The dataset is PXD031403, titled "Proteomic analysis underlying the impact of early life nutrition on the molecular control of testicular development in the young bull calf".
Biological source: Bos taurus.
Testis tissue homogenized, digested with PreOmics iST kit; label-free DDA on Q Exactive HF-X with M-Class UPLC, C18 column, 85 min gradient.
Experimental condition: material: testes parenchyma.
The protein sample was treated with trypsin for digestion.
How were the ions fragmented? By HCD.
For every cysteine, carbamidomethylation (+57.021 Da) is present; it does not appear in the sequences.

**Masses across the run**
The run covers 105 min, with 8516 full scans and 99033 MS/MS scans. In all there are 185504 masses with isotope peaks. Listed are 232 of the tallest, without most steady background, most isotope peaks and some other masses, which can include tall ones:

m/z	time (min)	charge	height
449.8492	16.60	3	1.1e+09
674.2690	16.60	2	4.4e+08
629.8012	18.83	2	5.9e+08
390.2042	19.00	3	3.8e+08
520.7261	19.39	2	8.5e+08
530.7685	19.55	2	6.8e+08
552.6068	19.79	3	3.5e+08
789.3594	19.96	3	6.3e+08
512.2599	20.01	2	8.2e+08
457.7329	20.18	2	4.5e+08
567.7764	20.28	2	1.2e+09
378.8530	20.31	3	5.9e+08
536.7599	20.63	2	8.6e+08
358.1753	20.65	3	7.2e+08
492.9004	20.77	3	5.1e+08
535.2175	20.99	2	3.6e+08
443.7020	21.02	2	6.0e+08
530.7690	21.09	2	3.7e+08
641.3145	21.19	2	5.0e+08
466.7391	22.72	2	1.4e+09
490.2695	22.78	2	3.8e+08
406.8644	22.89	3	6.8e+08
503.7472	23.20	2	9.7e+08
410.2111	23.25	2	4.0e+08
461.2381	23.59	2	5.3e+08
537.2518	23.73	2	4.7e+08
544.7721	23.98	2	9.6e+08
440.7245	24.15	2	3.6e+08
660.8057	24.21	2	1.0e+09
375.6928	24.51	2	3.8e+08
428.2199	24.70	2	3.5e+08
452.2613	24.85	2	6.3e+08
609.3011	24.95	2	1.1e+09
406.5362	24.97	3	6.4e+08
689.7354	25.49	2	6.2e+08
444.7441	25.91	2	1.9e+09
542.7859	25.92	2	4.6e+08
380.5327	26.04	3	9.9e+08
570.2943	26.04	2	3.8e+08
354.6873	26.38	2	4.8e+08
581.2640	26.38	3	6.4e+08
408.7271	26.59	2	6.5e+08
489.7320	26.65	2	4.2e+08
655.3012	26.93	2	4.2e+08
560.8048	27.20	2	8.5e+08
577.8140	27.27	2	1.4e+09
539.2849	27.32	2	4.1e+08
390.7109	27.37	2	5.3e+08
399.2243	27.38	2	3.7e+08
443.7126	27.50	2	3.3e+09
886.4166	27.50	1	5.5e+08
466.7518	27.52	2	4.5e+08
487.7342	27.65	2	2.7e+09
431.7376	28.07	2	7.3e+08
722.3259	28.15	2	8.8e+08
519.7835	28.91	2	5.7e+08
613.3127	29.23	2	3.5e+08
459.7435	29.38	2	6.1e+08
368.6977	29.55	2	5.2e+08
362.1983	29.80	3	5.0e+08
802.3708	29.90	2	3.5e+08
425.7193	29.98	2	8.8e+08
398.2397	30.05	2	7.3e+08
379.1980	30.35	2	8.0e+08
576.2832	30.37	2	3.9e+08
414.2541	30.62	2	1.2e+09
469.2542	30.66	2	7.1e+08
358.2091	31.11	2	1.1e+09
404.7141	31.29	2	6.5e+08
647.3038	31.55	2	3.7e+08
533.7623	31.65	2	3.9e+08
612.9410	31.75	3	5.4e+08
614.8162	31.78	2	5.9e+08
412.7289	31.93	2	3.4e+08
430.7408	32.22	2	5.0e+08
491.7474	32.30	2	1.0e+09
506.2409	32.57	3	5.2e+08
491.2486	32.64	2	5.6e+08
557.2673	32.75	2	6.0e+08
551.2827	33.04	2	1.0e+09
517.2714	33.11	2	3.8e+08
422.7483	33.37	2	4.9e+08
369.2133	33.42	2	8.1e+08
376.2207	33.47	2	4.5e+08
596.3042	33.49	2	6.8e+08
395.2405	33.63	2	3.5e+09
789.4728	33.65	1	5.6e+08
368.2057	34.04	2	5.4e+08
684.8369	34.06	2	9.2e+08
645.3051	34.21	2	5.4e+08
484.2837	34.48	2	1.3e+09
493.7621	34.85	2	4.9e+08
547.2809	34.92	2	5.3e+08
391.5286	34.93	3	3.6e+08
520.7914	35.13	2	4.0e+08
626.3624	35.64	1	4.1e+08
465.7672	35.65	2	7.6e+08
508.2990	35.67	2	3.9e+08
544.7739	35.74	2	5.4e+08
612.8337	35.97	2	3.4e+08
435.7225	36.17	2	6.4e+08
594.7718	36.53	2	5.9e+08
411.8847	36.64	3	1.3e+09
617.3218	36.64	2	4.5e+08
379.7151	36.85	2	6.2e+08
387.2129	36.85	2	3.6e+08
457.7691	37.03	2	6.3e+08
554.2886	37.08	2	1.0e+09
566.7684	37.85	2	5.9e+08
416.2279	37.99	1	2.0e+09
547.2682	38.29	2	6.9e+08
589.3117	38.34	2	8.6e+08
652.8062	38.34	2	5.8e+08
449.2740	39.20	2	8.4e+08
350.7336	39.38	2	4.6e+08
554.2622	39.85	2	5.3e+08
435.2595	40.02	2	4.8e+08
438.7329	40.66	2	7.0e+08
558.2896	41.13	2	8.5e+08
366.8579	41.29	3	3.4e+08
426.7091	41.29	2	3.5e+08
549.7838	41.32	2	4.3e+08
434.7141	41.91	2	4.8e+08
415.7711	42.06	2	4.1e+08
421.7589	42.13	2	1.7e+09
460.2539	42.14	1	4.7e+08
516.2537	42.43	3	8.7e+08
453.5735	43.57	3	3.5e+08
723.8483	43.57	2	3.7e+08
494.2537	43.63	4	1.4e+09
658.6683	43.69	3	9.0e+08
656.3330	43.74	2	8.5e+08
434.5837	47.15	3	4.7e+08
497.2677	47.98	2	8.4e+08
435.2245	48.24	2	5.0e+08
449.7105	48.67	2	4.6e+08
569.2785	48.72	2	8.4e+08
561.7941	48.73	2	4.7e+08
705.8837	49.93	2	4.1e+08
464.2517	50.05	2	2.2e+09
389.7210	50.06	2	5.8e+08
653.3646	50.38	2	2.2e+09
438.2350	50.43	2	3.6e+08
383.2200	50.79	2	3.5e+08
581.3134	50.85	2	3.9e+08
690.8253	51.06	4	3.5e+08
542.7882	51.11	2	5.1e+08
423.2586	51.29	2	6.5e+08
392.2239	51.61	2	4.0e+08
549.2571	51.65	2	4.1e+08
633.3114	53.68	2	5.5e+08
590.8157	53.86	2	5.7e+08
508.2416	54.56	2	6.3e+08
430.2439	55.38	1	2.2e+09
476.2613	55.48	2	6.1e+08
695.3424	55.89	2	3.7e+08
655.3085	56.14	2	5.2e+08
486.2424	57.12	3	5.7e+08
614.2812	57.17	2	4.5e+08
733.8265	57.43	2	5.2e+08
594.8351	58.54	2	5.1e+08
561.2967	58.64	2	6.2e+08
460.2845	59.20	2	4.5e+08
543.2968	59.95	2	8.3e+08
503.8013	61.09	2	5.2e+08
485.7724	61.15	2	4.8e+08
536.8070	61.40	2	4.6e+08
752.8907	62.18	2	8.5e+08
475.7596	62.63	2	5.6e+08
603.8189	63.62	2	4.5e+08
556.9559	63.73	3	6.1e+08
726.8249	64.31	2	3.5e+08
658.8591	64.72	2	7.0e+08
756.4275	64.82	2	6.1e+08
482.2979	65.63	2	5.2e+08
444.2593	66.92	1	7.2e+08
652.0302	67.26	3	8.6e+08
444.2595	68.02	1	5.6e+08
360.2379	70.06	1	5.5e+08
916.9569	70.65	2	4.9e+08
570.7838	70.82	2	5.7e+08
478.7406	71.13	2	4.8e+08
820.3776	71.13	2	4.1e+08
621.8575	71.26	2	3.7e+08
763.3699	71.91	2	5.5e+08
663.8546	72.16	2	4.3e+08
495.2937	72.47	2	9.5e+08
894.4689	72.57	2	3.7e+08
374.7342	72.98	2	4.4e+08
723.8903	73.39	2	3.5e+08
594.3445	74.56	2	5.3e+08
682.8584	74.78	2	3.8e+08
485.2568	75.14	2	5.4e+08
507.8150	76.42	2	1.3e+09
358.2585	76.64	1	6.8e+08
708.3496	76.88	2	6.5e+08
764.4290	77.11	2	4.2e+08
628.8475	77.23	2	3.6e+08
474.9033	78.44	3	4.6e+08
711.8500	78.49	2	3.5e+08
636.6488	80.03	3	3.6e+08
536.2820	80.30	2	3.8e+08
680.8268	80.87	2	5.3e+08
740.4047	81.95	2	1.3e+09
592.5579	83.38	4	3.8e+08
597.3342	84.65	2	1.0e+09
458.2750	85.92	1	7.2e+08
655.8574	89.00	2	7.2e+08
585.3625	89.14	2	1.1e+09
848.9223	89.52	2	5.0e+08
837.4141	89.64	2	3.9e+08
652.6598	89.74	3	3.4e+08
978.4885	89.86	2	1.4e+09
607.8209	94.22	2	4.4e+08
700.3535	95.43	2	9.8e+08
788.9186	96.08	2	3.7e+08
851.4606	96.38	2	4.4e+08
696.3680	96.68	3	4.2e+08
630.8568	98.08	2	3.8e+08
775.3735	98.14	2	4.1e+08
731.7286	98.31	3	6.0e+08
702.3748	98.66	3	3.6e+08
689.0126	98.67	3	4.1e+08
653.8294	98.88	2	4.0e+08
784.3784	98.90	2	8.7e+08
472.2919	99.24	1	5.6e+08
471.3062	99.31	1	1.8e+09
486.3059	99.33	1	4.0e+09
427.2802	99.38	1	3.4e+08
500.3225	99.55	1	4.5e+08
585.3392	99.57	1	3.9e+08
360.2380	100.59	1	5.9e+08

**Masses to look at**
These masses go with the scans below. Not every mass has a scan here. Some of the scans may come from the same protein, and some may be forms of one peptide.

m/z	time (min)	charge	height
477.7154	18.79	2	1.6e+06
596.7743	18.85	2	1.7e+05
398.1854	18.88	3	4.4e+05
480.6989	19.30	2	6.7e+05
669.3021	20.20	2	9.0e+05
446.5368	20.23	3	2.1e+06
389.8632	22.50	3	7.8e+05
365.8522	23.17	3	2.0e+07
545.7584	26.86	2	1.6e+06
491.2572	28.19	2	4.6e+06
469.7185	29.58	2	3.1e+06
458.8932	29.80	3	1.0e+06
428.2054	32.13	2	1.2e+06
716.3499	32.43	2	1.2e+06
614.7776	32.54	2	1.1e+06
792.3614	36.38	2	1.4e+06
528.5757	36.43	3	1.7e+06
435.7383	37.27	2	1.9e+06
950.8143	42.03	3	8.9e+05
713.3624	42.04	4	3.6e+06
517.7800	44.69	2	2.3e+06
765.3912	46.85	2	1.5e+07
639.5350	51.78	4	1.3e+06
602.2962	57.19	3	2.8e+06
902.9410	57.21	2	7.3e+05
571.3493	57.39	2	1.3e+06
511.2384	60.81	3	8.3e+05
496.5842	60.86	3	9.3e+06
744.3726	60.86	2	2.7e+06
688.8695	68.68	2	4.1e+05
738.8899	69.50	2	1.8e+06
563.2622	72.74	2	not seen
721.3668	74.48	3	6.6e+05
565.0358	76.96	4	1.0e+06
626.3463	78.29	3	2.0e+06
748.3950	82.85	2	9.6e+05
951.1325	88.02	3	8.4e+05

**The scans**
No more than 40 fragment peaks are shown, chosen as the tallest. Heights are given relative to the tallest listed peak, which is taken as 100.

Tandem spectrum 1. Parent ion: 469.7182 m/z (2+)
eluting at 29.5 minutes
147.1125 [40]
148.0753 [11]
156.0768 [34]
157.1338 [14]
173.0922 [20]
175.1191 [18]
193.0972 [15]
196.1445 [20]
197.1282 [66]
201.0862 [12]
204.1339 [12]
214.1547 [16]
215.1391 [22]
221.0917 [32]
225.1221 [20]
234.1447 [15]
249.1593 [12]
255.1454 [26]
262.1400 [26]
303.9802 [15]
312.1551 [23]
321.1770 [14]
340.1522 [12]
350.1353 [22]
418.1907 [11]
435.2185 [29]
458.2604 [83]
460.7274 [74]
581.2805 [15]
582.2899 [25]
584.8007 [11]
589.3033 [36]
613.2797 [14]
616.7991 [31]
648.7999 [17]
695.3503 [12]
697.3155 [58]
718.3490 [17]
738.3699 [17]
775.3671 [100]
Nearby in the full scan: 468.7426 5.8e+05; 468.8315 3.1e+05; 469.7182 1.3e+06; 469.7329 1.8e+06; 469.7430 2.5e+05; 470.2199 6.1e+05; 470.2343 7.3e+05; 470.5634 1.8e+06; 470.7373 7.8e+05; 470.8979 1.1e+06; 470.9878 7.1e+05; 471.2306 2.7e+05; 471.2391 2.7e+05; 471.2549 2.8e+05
Putative peptide: YGEMPVDK (prob. 99%)
Peak identities: y1 147.1125 | a2 193.0972 | b2 221.0917 | y2 262.1400 | int. PVD 312.1551 | b3 350.1353 | y4 458.2604 | y5 589.3033 | y6 718.3490 | y7 775.3671
Probable second peptide in the scan: QLDFNSSK, charge 2, m/z 469.73; its peaks: y2 234.1447 | y3 321.1770 | y4 435.2185 | y5 582.2899 | y6 697.3155

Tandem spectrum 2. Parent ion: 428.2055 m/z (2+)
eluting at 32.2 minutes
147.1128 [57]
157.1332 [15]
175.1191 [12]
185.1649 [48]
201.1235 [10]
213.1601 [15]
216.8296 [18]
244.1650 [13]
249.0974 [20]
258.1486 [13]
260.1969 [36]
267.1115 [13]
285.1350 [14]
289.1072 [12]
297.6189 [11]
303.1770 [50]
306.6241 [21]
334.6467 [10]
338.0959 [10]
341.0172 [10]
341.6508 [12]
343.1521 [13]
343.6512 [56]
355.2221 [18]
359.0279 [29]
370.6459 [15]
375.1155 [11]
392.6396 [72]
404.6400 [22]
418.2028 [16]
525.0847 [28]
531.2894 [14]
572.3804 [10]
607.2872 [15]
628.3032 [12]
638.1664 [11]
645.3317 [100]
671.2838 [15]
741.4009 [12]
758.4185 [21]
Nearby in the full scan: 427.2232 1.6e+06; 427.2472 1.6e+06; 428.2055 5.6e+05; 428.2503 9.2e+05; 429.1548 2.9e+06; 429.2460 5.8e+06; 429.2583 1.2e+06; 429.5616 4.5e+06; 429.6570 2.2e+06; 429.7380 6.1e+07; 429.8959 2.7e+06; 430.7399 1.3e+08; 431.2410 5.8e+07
Putative peptide: LAFSDM(ox)R (prob. 90%)
Peak identities: a2 157.1332 | y1 175.1191 | y5-CH4SO 607.2872 | y5 671.2838

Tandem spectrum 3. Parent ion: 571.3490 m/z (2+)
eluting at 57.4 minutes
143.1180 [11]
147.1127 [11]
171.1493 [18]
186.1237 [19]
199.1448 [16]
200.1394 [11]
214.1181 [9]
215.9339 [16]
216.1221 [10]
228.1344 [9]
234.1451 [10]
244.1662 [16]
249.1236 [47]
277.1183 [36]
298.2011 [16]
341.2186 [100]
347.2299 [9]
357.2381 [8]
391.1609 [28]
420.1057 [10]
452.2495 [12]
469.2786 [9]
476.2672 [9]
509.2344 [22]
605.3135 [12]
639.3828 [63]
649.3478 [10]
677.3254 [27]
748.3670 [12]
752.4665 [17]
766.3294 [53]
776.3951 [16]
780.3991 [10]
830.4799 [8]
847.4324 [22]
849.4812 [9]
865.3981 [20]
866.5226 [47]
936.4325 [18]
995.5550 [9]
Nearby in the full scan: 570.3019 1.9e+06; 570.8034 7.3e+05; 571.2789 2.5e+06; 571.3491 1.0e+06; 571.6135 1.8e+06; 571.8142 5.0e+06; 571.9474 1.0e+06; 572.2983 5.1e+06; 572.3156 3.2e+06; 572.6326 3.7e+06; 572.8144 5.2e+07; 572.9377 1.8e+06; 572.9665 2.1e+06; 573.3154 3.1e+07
Putative peptide: VVLTQANKLGV (prob. 60%)
Peak identities: a2 171.1493 | b2 199.1448 | y8 830.4799

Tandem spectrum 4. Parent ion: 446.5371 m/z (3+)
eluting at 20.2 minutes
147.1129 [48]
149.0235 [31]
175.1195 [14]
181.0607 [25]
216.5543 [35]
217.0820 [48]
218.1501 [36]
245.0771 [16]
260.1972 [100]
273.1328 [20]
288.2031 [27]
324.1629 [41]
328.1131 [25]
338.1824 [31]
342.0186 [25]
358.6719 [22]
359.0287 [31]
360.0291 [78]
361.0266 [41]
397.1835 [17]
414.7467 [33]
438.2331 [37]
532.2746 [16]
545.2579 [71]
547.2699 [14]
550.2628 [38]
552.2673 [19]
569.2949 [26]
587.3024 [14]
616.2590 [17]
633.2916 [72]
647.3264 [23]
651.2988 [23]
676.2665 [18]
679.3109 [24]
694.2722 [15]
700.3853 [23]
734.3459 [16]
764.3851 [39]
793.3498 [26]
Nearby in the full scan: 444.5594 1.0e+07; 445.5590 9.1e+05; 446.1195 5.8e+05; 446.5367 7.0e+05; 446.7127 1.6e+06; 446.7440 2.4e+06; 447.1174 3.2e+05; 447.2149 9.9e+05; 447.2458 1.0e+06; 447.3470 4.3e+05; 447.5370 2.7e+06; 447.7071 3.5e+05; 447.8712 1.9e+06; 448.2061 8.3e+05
Putative peptide: DEGPHSAVPDDAK (prob. 90%)
Peak identities: y1 147.1129 | a2 217.0820 | y2 218.1501 | b2 245.0771 | y5++ 273.1328 | int. PDD 328.1131 | b8++ 397.1835 | y5 545.2579 | y11++ 547.2699 | b7-H2O 676.2665 | b7 694.2722 | b8 793.3498

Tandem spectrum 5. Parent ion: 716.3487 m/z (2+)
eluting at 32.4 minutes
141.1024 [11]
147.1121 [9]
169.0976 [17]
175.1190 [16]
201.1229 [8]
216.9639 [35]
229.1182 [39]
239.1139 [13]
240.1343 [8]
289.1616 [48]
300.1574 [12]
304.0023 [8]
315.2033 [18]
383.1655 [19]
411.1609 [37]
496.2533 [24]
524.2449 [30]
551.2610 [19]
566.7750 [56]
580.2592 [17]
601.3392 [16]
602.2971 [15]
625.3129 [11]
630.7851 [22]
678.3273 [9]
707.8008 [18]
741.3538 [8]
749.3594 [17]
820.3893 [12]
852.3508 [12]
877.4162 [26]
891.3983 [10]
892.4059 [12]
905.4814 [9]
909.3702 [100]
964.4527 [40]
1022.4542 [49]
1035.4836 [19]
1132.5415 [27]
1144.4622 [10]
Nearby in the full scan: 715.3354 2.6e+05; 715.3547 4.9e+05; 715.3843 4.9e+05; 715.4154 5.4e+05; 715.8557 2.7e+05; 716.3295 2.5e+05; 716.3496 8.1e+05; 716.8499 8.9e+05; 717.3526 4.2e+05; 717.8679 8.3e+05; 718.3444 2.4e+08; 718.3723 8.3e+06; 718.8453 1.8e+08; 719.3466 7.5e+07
Putative peptide: IDAPASGAACSGLNK (prob. 99%)
Peak identities: y1 147.1121 | a2 201.1229 | b2 229.1182 | int. APA 240.1343 | b3 300.1574 | y12++ 566.7750 | y13++ 602.2971 | y6 678.3273 | y7 749.3594 | y8 820.3893 | y9 877.4162 | y10 964.4527 | y11 1035.4836 | y12 1132.5415

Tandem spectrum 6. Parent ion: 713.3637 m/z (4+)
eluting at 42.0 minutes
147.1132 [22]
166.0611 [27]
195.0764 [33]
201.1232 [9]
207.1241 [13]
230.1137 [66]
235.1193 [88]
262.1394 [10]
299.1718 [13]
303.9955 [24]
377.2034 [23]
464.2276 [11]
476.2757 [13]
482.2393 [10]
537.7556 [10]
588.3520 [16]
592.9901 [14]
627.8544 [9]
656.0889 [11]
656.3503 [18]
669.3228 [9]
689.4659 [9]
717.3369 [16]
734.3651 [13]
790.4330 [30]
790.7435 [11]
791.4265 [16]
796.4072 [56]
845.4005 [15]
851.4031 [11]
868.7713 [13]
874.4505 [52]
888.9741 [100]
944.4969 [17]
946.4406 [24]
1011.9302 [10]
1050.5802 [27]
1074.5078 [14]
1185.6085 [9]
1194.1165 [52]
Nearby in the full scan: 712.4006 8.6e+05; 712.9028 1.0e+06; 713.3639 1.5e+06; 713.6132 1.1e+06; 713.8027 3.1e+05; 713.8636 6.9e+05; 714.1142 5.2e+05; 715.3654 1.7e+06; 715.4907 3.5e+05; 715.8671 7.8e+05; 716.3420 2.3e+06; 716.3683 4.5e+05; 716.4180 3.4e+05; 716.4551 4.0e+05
Putative peptide: TQPHPGAEQQPQQHHVFISQVVTEK (prob. 90%)
Peak identities: y1 147.1132 | int. IS 201.1232 | int. PH-CO 207.1241 | b2 230.1137 | int. PH 235.1193 | a3 299.1718 | y3 377.2034 | b4 464.2276 | y4 476.2757 | int. QQPQ 482.2393 | b10++ 537.7556 | y15+++ 592.9901 | y23++++ 656.0889 | y7 790.4330 | y21+++ 796.4072 | b15++ 851.4031 | y23+++ 874.4505 | y15++ 888.9741 | y16-NH3++ 944.4969 | b9 946.4406 | y9 1050.5802 | b10 1074.5078 | y21-NH3++ 1185.6085 | y21++ 1194.1165

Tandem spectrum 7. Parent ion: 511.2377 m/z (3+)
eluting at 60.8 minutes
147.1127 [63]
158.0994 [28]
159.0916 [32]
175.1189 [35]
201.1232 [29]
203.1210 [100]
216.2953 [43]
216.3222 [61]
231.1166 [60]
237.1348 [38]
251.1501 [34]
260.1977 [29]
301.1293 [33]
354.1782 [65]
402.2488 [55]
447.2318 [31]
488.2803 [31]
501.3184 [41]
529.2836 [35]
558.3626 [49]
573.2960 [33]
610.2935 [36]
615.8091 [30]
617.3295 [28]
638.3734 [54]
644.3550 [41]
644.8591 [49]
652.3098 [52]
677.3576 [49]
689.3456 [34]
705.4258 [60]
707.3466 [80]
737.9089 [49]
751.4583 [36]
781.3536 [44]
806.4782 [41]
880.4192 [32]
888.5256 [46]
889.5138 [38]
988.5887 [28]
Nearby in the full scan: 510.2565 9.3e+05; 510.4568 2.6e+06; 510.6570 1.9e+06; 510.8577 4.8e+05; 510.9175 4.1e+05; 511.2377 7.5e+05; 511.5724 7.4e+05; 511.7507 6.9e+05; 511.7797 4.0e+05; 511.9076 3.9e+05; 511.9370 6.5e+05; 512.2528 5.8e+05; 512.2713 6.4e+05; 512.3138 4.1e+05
Putative peptide: DGELQYHGMPAWK (prob. 90%)
Peak identities: y1 147.1127 | Imm-W 159.0916 | y10++ 615.8091 | y6 689.3456

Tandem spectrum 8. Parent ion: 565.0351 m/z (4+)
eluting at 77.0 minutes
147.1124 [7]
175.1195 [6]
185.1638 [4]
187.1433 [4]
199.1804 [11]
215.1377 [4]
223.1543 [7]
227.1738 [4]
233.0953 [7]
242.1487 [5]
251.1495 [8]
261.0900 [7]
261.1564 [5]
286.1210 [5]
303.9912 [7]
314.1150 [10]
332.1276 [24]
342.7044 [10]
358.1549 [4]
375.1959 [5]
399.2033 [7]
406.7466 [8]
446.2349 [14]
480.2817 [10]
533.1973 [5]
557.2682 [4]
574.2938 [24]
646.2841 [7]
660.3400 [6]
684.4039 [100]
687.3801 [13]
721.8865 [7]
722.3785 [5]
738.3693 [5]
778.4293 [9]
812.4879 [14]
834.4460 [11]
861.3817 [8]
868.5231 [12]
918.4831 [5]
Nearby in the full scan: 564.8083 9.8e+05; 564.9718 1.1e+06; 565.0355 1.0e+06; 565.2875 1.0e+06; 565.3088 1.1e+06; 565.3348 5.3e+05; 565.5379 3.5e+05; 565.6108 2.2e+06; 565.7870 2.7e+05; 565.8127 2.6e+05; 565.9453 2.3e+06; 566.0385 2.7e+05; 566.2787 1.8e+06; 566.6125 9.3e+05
Putative peptide: TMAFKQMEQISQFLQAAER (prob. 90%)
Peak identities: y1 175.1195 | b2 233.0953 | b3-H2O 286.1210 | y3 375.1959 | y4 446.2349 | y5-NH3 557.2682 | y5 574.2938 | y6 687.3801 | y7 834.4460

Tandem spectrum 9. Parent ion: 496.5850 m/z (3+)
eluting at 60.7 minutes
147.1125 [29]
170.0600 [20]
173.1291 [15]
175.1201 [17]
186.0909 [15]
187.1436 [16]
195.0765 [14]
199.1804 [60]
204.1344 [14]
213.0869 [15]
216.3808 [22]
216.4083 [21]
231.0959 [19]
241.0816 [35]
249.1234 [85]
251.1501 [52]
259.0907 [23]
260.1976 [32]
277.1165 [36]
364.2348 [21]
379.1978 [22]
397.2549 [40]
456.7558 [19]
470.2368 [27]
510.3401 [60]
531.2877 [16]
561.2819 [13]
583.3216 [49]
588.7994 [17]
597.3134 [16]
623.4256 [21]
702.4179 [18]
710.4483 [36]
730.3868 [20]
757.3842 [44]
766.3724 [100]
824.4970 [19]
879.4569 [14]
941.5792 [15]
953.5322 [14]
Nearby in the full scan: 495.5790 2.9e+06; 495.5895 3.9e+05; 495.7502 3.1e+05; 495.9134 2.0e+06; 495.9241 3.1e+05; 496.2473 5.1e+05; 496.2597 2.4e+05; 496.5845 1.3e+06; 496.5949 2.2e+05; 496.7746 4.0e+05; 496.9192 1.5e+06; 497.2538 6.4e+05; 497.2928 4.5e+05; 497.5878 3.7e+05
Putative peptide: FEEEENSLLHLK (prob. 99%)
Peak identities: y1 147.1125 | a2 249.1234 | y2 260.1976 | b2 277.1165 | int. LLH 364.2348 | y3 397.2549 | y4 510.3401 | y10-H2O++ 597.3134 | y5 623.4256 | y6 710.4483 | y7 824.4970 | y8 953.5322

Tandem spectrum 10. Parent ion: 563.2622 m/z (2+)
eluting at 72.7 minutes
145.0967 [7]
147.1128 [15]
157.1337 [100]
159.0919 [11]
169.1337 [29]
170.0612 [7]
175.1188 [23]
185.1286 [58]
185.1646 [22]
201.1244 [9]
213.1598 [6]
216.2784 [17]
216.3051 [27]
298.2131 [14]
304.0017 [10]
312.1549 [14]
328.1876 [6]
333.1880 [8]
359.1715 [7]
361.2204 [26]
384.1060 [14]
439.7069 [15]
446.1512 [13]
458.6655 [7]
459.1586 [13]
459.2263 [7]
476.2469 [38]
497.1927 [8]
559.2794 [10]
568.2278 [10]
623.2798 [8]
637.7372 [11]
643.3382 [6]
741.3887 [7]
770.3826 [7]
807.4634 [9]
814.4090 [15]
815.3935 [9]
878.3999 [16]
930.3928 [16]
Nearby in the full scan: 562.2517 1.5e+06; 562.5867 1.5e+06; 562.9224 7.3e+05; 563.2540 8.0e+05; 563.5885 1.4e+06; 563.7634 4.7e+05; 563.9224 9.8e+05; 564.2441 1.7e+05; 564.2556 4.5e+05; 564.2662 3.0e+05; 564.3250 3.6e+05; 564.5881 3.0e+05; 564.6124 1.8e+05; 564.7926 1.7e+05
Putative peptide: no reliable match

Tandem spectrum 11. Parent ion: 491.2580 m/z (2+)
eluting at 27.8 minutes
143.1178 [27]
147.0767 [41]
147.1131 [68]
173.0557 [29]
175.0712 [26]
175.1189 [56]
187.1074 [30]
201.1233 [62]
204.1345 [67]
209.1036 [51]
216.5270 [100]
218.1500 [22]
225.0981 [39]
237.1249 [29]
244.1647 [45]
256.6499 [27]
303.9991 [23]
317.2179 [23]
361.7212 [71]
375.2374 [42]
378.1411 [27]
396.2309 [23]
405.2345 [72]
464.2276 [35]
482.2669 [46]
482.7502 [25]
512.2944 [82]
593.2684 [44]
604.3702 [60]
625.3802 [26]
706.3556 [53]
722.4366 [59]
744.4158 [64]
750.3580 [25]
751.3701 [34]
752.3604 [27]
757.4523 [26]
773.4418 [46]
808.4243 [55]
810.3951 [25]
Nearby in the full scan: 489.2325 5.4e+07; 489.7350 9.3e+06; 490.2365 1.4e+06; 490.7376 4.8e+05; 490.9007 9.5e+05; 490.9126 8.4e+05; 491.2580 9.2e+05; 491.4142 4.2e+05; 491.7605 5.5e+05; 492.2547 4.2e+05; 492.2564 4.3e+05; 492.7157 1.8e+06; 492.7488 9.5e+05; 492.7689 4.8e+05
Putative peptide: GDSPLHSIR (prob. 99%)
Peak identities: b2 173.0557 | y1 175.1189 | y4++ 256.6499 | y6++ 361.7212 | y3 375.2374 | y7-H2O++ 396.2309 | y7++ 405.2345 | p-NH3++ 482.7502 | y4 512.2944 | y5 625.3802 | y6 722.4366

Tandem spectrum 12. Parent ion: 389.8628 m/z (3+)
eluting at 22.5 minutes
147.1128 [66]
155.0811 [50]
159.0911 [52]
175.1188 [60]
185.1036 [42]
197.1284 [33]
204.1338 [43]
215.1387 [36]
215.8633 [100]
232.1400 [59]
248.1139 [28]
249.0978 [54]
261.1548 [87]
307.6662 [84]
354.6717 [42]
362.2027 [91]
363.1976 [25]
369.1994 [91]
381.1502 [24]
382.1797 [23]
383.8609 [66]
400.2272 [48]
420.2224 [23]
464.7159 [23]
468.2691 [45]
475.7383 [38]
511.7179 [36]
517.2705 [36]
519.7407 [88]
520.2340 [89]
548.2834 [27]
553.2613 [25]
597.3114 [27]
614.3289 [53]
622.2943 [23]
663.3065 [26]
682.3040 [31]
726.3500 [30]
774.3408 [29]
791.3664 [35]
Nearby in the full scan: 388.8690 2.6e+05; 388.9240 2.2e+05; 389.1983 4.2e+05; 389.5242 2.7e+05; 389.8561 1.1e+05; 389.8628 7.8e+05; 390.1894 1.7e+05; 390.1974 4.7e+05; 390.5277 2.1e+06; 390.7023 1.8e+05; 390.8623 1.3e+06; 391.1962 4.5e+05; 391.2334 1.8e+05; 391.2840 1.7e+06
Putative peptide: QAELEEVHGR (prob. 99%)
Peak identities: y1 175.1188 | y3++ 185.1036 | y2 232.1400 | y6-H2O++ 354.6717 | y3 369.1994 | p-H2O+++ 383.8609 | y7++ 420.2224 | y4 468.2691 | y8-H2O++ 475.7383 | b5-H2O 553.2613 | y5 597.3114 | b6-H2O 682.3040 | y6 726.3500

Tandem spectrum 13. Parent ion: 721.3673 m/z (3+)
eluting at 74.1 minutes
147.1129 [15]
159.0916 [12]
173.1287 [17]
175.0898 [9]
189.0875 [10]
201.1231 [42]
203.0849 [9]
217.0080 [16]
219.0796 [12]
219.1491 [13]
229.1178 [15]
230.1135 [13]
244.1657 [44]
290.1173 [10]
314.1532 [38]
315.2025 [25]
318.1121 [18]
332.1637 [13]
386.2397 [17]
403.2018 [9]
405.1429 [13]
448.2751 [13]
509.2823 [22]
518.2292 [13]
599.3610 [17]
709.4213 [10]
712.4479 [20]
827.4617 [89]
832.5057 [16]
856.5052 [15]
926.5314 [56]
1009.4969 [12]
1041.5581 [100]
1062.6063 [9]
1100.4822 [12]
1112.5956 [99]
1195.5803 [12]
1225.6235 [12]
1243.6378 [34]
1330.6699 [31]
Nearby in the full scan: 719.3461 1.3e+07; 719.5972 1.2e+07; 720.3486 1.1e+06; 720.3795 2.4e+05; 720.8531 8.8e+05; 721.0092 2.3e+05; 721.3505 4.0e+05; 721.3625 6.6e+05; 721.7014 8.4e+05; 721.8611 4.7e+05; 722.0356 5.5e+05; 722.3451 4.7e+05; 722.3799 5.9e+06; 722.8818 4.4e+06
Putative peptide: TQEMEPAEAIETPLLPHQK (prob. 90%)
Peak identities: y1 147.1129 | b2 230.1135 | y4 509.2823 | y7 832.5057 | y9 1062.6063 | b10 1100.4822

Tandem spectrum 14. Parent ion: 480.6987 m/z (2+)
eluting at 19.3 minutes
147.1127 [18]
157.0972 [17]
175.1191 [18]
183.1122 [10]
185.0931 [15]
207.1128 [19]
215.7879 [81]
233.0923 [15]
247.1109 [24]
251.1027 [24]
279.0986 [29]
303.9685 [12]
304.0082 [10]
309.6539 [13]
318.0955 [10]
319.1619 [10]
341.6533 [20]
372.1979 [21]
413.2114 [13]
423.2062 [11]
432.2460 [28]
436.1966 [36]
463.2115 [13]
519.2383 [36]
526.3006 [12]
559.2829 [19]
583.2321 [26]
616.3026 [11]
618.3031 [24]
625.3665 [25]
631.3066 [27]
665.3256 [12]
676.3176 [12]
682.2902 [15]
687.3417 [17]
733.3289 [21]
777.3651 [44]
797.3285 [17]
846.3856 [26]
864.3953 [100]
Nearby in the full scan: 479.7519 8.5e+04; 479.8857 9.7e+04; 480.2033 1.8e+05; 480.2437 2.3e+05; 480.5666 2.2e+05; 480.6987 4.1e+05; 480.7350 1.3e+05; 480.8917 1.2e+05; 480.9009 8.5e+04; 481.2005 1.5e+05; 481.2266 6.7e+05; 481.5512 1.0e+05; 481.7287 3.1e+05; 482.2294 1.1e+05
Putative peptide: YDVM(ox)GM(ox)GR (prob. 99%)
Peak identities: y1 175.1191 | a2 251.1027 | b2 279.0986 | y6-CH4SO++ 309.6539 | y6++ 341.6533 | y4-CH4SO 372.1979 | y4 436.1966 | y5 583.2321 | y6-CH4SO 618.3031 | y7-CH4SO 733.3289 | y7 797.3285

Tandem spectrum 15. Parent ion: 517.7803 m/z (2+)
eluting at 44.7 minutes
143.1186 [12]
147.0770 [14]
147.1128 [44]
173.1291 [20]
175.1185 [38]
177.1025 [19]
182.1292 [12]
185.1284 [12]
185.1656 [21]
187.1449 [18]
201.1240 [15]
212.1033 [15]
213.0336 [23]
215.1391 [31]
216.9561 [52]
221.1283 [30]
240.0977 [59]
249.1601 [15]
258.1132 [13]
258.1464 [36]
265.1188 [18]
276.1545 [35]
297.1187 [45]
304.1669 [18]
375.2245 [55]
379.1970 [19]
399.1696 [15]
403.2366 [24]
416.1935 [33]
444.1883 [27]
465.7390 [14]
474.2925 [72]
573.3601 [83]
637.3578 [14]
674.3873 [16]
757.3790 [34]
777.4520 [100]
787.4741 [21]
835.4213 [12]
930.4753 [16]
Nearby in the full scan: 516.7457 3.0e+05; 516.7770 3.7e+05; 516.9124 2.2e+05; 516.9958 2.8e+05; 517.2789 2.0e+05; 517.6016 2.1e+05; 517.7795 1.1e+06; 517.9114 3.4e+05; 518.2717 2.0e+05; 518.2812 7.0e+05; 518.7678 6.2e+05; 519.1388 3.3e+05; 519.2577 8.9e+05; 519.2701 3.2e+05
Putative peptide: EQGFVVVEK (prob. 99%)
Peak identities: y1 147.1128 | b2-H2O 240.0977 | y2-H2O 258.1464 | y2 276.1545 | b3-H2O 297.1187 | int. GFV 304.1669 | y3 375.2245 | int. GFVV 403.2366 | b4-H2O 444.1883 | y4 474.2925 | y5 573.3601 | y7 777.4520

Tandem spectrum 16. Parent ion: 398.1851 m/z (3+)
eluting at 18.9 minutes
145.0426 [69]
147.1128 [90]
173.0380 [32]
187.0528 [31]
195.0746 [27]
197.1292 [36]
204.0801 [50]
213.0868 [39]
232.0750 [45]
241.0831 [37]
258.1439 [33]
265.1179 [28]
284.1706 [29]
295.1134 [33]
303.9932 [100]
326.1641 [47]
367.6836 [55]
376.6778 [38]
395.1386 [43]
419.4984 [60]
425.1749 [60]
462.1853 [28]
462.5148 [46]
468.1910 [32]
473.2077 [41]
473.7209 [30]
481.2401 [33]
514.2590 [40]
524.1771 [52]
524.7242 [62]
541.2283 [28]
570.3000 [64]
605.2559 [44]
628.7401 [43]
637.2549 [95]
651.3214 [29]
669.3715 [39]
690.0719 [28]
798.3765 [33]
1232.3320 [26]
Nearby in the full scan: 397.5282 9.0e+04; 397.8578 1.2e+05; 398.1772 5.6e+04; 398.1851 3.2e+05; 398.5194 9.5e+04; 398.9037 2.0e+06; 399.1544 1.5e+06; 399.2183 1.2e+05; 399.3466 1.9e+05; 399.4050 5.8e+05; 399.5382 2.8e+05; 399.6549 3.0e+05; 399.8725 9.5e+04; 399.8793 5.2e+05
Putative peptide: CAYEVSQAHK (prob. 99%)
Peak identities: y1 147.1128 | a2 204.0801 | b2 232.0750 | y2 284.1706 | b3 395.1386 | y8++ 481.2401 | b4 524.1771 | y5 570.3000 | y6 669.3715

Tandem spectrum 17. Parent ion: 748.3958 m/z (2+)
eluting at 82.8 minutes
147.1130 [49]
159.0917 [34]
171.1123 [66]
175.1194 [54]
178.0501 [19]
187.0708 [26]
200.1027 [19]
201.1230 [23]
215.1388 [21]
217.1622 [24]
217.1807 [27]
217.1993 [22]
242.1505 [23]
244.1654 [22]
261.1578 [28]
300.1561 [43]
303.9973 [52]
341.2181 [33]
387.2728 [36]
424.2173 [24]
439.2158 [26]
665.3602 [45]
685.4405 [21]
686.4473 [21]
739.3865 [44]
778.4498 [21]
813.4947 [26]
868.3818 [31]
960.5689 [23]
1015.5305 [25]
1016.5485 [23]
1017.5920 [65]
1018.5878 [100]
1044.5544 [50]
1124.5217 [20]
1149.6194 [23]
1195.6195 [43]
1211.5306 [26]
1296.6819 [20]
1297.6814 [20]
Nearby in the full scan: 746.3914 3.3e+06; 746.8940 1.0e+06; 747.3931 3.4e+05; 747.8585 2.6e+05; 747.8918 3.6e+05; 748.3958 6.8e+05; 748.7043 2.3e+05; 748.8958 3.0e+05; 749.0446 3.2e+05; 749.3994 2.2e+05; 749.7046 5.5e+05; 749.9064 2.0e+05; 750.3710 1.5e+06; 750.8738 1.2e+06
Putative peptide: QAFEEIILQYNK (prob. 99%)
Peak identities: y1 147.1130 | b2 200.1027 | y2 261.1578 | y3 424.2173 | y5 665.3602 | p-H2O++ 739.3865 | y6 778.4498 | y9 1149.6194 | y10 1296.6819 | y10 isotope 1297.6814

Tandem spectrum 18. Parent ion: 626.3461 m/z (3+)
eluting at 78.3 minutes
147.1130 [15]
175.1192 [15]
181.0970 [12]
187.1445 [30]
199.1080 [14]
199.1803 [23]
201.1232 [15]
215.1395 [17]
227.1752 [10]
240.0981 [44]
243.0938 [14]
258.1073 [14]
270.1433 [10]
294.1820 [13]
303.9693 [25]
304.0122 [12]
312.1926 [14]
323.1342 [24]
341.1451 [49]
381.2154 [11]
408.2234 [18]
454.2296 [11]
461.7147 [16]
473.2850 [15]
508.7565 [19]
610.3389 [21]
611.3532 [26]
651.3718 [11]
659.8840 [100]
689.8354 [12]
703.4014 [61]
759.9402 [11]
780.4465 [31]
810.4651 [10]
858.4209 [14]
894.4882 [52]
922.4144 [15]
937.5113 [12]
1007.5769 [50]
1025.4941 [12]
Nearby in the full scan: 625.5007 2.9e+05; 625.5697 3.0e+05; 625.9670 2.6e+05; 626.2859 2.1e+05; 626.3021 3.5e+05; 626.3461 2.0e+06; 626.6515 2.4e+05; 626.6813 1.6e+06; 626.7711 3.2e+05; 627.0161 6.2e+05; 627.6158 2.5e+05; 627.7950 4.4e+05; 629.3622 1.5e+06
Putative peptide: EQTLSPTIINGLHNIAR (prob. 99%)
Peak identities: y1 175.1192 | int. PT-H2O 181.0970 | int. TL-CO 187.1445 | int. PT 199.1080 | int. II-CO 199.1803 | int. LS 201.1232 | int. TL 215.1395 | int. II 227.1752 | b2-H2O 240.0981 | b2 258.1073 | int. PTI-H2O 294.1820 | int. PTI 312.1926 | b3-H2O 341.1451 | b4-H2O 454.2296 | y4 473.2850 | y5 610.3389 | y11++ 611.3532 | y12-NH3++ 651.3718 | y12++ 659.8840 | y13++ 703.4014 | y14++ 759.9402 | y7 780.4465 | y15++ 810.4651 | y8 894.4882 | y9 1007.5769

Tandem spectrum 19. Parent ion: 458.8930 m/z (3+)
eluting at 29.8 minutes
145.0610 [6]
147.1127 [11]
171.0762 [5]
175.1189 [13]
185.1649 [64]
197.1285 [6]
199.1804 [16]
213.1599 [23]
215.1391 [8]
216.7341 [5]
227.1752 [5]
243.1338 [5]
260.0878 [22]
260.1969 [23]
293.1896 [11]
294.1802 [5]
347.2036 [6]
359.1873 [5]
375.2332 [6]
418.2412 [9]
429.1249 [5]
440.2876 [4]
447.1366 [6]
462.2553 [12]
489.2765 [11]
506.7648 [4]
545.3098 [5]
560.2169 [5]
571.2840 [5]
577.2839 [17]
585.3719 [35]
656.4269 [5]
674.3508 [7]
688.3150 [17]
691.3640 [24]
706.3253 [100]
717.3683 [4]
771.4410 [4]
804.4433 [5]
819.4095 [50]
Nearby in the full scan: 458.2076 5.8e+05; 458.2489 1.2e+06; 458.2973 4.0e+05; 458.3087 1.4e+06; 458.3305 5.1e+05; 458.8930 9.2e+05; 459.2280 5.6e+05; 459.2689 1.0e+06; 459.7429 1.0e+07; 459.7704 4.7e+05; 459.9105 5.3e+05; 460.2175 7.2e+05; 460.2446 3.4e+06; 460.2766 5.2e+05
Putative peptide: ESQEALHQFASK (prob. 25%)
Peak identities: y1 147.1127 | y6++ 359.1873 | y9-H2O++ 506.7648 | y10-NH3++ 571.2840 | y6 717.3683

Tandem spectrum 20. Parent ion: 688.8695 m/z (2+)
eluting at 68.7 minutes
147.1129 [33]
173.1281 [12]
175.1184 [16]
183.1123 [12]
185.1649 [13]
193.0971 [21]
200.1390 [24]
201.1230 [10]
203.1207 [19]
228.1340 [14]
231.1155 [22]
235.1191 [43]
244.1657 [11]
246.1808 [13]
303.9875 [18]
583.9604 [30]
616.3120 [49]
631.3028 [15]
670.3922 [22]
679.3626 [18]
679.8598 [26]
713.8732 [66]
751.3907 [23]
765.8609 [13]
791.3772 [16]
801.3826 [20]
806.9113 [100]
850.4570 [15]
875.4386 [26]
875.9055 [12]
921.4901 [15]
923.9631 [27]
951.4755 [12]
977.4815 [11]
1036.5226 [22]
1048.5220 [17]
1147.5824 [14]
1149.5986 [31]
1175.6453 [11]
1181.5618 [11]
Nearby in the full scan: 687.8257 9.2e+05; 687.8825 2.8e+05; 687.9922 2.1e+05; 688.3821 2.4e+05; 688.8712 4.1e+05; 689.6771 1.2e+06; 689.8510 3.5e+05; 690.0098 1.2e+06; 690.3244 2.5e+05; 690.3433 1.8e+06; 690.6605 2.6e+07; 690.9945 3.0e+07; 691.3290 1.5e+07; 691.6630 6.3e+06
Putative peptide: QVLDAVYYLHR (prob. 99%)
Peak identities: y1 175.1184 | a2 200.1390 | b2 228.1340 | p-H2O++ 679.8598 | y5 751.3907 | y6 850.4570 | y7 921.4901 | y8 1036.5226 | b9-NH3 1048.5220 | y9 1149.5986

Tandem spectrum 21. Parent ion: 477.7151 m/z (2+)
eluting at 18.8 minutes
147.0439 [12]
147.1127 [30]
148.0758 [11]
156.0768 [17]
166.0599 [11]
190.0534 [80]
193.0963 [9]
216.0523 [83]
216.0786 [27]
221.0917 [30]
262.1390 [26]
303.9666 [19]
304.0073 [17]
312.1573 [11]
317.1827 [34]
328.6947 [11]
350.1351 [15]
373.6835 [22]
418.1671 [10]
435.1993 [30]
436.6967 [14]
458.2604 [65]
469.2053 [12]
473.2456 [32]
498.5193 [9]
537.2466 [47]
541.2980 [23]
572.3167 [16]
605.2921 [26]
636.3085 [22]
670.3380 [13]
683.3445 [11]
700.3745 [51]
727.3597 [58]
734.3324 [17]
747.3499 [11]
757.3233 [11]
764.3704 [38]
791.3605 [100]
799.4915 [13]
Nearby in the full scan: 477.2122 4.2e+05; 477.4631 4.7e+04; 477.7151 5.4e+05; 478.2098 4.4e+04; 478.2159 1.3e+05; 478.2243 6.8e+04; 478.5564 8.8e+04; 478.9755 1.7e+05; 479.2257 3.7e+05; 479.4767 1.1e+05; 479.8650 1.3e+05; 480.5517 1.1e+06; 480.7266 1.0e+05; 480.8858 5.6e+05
Against scan 1, this peptide measures about 15.99 Da heavier. Shared peaks include scan 1's b2, b3, y1, y2 and y4. Moved by the same mass: that scan's y5 to 605.2921, y6 to 734.3324, y7 to 791.3605.
Putative peptide: YGEM(ox)PVDK (prob. 99%)
Peak identities: y1 147.1127 | a2 193.0963 | b2 221.0917 | y2 262.1390 | int. PVD 312.1573 | b3 350.1351 | y4 458.2604 | p-NH3++ 469.2053 | y5-CH4SO 541.2980 | y5 605.2921 | y6-CH4SO 670.3380 | y7-CH4SO 727.3597 | y6 734.3324 | y7 791.3605

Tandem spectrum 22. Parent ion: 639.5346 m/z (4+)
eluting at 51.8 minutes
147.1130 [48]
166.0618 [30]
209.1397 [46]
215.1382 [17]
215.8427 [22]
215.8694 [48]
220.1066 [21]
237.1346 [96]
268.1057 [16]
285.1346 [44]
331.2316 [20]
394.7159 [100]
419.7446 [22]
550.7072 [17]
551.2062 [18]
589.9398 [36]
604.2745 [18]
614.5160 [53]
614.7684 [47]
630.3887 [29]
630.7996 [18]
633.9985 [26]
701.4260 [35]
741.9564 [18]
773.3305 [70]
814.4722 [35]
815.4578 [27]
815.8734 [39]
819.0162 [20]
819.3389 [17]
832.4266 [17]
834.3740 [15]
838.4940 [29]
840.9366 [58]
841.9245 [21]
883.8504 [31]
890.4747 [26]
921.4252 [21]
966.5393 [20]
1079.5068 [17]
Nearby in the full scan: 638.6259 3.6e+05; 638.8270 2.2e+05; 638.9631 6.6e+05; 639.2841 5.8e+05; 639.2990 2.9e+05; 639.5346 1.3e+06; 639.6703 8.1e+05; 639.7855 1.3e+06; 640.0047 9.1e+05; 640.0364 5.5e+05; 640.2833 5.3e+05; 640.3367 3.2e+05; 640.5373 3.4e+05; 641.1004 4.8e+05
Putative peptide: not identified

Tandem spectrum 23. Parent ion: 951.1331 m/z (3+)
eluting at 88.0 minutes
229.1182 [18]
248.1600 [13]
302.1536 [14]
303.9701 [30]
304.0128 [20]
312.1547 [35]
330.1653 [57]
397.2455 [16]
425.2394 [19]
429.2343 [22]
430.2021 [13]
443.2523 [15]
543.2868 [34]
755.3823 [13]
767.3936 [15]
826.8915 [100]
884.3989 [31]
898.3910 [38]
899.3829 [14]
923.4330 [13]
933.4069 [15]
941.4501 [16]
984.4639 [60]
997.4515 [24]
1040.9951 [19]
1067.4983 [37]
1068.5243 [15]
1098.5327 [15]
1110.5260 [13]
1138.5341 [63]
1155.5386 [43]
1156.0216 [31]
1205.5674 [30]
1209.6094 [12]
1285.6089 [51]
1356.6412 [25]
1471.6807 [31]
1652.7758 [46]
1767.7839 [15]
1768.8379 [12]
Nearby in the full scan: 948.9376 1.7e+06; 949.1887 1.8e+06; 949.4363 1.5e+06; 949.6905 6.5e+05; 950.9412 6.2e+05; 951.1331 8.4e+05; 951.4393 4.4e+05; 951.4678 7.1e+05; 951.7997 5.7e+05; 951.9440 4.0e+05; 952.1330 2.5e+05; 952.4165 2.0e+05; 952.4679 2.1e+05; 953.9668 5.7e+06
Putative peptide: unassigned

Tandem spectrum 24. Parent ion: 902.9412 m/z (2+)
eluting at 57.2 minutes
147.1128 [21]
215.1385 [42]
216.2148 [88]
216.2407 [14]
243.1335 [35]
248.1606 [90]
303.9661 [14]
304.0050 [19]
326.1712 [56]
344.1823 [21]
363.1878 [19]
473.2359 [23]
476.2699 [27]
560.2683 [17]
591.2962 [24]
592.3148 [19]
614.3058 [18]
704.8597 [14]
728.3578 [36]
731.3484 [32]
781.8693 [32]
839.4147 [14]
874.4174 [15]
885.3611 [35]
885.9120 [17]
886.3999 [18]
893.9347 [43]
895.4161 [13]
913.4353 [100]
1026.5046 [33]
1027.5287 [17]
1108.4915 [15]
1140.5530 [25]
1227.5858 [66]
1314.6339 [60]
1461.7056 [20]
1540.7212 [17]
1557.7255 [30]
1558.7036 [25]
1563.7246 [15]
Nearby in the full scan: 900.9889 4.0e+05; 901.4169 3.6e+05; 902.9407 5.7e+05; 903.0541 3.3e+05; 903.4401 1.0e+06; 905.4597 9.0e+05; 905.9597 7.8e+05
Putative peptide: ELTFSSNIGQHDLDTK (prob. 99%)
Peak identities: y1 147.1128 | a2 215.1385 | b2 243.1335 | y2 248.1606 | b3-H2O 326.1712 | b3 344.1823 | y3 363.1878 | b4-H2O 473.2359 | y4 476.2699 | b5-H2O 560.2683 | y5 591.2962 | y11++ 614.3058 | y6 728.3578 | y13++ 731.3484 | y14++ 781.8693 | b8-H2O 874.4174 | p-H2O++ 893.9347 | y8-H2O 895.4161 | y8 913.4353 | y9 1026.5046 | y10 1140.5530 | y11 1227.5858 | y12 1314.6339 | y13 1461.7056 | b14-NH3 1540.7212 | b14 1557.7255

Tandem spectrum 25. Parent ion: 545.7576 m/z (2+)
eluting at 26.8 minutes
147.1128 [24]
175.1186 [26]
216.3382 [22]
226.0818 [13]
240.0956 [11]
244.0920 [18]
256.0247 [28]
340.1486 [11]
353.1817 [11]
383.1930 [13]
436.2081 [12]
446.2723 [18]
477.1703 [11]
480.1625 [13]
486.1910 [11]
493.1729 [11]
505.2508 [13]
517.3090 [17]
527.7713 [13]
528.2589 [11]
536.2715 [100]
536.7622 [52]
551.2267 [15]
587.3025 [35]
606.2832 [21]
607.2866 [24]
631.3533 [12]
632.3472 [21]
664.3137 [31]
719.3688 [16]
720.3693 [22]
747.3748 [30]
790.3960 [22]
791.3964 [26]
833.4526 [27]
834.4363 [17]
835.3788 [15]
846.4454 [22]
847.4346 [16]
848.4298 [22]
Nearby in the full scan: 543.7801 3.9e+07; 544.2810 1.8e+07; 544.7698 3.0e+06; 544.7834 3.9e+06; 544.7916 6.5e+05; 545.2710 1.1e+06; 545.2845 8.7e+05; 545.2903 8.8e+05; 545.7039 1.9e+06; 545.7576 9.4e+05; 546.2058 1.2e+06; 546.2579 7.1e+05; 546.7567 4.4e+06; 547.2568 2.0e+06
Putative peptide: QDIM(ox)PEVDK (prob. 90%)
Peak identities: y1 147.1128 | b2-H2O 226.0818 | b2 244.0920 | b3-NH3 340.1486 | p-H2O++ 536.7622 | y5 587.3025 | y7 847.4346

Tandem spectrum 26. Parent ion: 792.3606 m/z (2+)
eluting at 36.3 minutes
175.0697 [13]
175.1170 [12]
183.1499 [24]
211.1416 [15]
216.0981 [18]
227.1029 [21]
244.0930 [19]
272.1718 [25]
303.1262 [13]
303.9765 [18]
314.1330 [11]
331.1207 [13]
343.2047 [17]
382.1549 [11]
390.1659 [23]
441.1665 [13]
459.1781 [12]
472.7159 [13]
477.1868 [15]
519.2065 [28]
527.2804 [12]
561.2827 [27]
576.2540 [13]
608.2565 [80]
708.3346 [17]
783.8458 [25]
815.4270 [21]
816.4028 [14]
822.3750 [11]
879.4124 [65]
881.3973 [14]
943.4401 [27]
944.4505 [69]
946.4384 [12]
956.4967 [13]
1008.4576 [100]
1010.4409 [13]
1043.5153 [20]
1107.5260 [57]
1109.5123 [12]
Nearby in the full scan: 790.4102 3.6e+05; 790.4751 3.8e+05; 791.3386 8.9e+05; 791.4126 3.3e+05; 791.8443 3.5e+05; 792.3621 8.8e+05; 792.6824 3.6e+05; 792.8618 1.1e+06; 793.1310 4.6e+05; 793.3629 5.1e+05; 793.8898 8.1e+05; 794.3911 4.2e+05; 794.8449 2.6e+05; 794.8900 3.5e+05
Putative peptide: SSSSQVEGNFAM(ox)APR (prob. 99%)
Peak identities: b2 175.0697 | y1 175.1170 | int. SQ 216.0981 | b3-H2O 244.0930 | y2 272.1718 | int. SSQ 303.1262 | b4-H2O 331.1207 | y3 343.2047 | b5-H2O 459.1781 | b5 477.1868 | y5 561.2827 | b6 576.2540 | y6 708.3346 | p-NH3++ 783.8458 | y7 822.3750 | y8 879.4124 | y9-CH4SO 944.4505 | y9 1008.4576 | y10-CH4SO 1043.5153 | y10 1107.5260

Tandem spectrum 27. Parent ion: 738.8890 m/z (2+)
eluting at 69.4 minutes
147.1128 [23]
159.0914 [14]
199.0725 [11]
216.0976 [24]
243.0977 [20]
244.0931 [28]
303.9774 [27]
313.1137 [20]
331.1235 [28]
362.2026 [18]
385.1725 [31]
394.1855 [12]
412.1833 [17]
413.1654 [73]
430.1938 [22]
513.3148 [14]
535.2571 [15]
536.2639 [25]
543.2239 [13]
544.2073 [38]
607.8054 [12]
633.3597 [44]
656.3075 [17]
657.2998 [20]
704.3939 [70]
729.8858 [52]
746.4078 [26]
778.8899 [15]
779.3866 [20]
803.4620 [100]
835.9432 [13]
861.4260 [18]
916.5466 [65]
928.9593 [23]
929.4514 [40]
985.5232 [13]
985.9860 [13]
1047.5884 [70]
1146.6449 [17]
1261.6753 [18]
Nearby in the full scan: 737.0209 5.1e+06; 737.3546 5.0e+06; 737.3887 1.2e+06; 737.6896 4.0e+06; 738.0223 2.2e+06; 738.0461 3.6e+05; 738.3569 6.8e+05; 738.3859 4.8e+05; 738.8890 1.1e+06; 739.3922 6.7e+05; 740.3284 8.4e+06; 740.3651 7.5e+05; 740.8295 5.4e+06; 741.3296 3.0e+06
Putative peptide: QSDVMIVAGTLTNK (prob. 99%)
Peak identities: y1 147.1128 | b2-NH3 199.0725 | b2 216.0976 | b3-H2O 313.1137 | b3 331.1235 | y3 362.2026 | b4-H2O 412.1833 | b4-NH3 413.1654 | b4 430.1938 | b5-H2O 543.2239 | b5-NH3 544.2073 | y6 633.3597 | b6-H2O 656.3075 | y7 704.3939 | p-H2O++ 729.8858 | y8 803.4620 | y9 916.5466 | y10 1047.5884 | y11 1146.6449 | y12 1261.6753

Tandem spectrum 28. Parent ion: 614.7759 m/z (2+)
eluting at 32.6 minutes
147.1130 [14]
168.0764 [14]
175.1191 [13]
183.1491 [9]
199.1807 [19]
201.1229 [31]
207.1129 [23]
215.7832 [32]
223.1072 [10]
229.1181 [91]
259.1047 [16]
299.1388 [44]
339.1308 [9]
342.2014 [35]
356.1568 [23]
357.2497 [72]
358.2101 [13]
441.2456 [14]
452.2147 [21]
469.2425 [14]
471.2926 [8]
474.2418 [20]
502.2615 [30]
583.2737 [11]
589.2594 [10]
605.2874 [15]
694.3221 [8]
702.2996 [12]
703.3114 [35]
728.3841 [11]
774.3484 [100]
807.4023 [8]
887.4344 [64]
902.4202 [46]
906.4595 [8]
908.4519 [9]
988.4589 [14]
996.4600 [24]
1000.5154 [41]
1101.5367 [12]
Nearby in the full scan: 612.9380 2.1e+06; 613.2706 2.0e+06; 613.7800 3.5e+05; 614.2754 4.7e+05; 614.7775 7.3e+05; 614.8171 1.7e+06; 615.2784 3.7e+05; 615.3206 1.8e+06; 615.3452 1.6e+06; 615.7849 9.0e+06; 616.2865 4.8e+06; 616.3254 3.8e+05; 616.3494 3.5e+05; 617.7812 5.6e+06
Putative peptide: YYSIDDNPNK (prob. 90%)
Peak identities: y1 147.1130 | a2 299.1388 | y3 358.2101 | y6 702.2996 | y8 902.4202
Probable second peptide in the scan: VEIIANDQGNR, charge 2, m/z 614.82; its peaks: y1 175.1191 | b2 229.1181 | b3 342.2014 | y4 474.2418 | y6 703.3114 | y7 774.3484 | y8 887.4344 | y9 1000.5154

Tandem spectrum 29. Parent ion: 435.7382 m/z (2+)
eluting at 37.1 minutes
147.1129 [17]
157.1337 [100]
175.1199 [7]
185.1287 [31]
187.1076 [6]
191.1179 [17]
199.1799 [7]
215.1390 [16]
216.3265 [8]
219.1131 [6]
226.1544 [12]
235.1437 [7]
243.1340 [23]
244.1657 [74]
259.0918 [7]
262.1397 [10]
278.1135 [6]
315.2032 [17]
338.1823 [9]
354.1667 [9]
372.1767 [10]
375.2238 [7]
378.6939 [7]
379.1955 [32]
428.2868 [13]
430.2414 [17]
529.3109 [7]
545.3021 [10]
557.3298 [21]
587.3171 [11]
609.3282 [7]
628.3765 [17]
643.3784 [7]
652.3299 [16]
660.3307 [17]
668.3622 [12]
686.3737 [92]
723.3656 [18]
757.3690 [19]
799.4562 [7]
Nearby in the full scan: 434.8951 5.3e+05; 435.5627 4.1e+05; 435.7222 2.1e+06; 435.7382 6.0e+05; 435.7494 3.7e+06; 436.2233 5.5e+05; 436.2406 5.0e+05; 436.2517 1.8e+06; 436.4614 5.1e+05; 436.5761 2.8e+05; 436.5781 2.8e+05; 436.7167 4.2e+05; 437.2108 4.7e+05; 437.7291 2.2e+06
Putative peptide: LPDADLAR (prob. 90%)
Peak identities: y1 175.1199 | y7++ 379.1955 | y5 545.3021 | y6 660.3307 | y7 757.3690
Probable second peptide in the scan: ALEELAPK, charge 2, m/z 435.75; its peaks: y1 147.1129 | b2 185.1287 | y2 244.1657 | y3 315.2032 | y4 428.2868 | y5 557.3298 | y6 686.3737 | y7 799.4562

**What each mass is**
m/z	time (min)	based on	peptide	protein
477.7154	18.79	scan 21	YGEM(ox)PVDK	ILK
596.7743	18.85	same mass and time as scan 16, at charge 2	CAYEVSQAHK	STXBP3
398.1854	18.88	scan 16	CAYEVSQAHK	STXBP3
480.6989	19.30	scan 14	YDVM(ox)GM(ox)GR	GPATCH8
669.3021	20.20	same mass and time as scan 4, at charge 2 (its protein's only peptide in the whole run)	DEGPHSAVPDDAK	NAP1L5 (rests on one peptide)
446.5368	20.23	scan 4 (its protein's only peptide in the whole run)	DEGPHSAVPDDAK	NAP1L5 (rests on one peptide)
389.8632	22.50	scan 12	QAELEEVHGR	CEP131
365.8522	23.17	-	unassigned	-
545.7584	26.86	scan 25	QDIM(ox)PEVDK	NCOA7
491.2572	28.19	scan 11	GDSPLHSIR	HLTF
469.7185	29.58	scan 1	YGEMPVDK	ILK
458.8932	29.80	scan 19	ESQEALHQFASK (only a guess)	ITGAL, if the peptide is right
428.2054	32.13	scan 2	LAFSDM(ox)R	ITGAL
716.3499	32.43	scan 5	IDAPASGAACSGLNK	GPATCH8
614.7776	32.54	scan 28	YYSIDDNPNK	NCOA7
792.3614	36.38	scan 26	SSSSQVEGNFAM(ox)APR	ANGEL1
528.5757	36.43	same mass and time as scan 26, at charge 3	SSSSQVEGNFAM(ox)APR	ANGEL1
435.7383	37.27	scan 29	LPDADLAR	NCOA7
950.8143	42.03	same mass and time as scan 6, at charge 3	TQPHPGAEQQPQQHHVFISQVVTEK	SEC31A
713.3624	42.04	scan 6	TQPHPGAEQQPQQHHVFISQVVTEK	SEC31A
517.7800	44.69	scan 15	EQGFVVVEK	NCOA7
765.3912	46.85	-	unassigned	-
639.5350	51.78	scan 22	unassigned	-
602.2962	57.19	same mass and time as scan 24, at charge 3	ELTFSSNIGQHDLDTK	MTIF3
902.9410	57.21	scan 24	ELTFSSNIGQHDLDTK	MTIF3
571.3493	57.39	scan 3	VVLTQANKLGV (uncertain)	SEC31A, if the peptide is right
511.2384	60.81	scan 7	DGELQYHGMPAWK	ANGEL1
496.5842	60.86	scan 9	FEEEENSLLHLK	PON2
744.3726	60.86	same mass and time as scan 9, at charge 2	FEEEENSLLHLK	PON2
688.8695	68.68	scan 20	QVLDAVYYLHR	CAMK1D
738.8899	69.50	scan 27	QSDVMIVAGTLTNK	NDUFS7
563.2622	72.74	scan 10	unassigned	-
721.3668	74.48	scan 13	TQEMEPAEAIETPLLPHQK	HLTF
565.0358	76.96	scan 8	TMAFKQMEQISQFLQAAER	TAGLN2
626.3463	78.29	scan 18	EQTLSPTIINGLHNIAR	SEC31A
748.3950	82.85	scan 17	QAFEEIILQYNK	ATG16L1
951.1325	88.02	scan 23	unassigned	-

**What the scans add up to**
- Scans 5 and 14: 2 peptides of G-patch domain containing 8 (GPATCH8, A0AAA9SQZ6). These scans cover residues 76-83 and 629-643 of its 1509 residues.
- Scans 6 and 18: 2 peptides of Protein transport protein Sec31A (SEC31A, A0AAA9SZZ0). These scans cover residues 412-436 and 1192-1208 of its 1253 residues. Scan 3 may belong here too.
- Scans 7 and 26: 2 peptides of Protein angel homolog 1 (ANGEL1, E1B8C9). These scans cover residues 36-50 and 445-457 of its 667 residues.
- Scans 11 and 13: 2 peptides of Helicase-like transcription factor (HLTF, A0AAA9RXM7). These scans cover residues 227-245 and 543-551 of its 1010 residues.
- Scans 15, 25, 28 and 29: 4 peptides of Oxidation resistance protein 1 (NCOA7, F1MP72). These scans cover residues 87-96, 190-197, 487-495 and 718-726 of its 939 residues.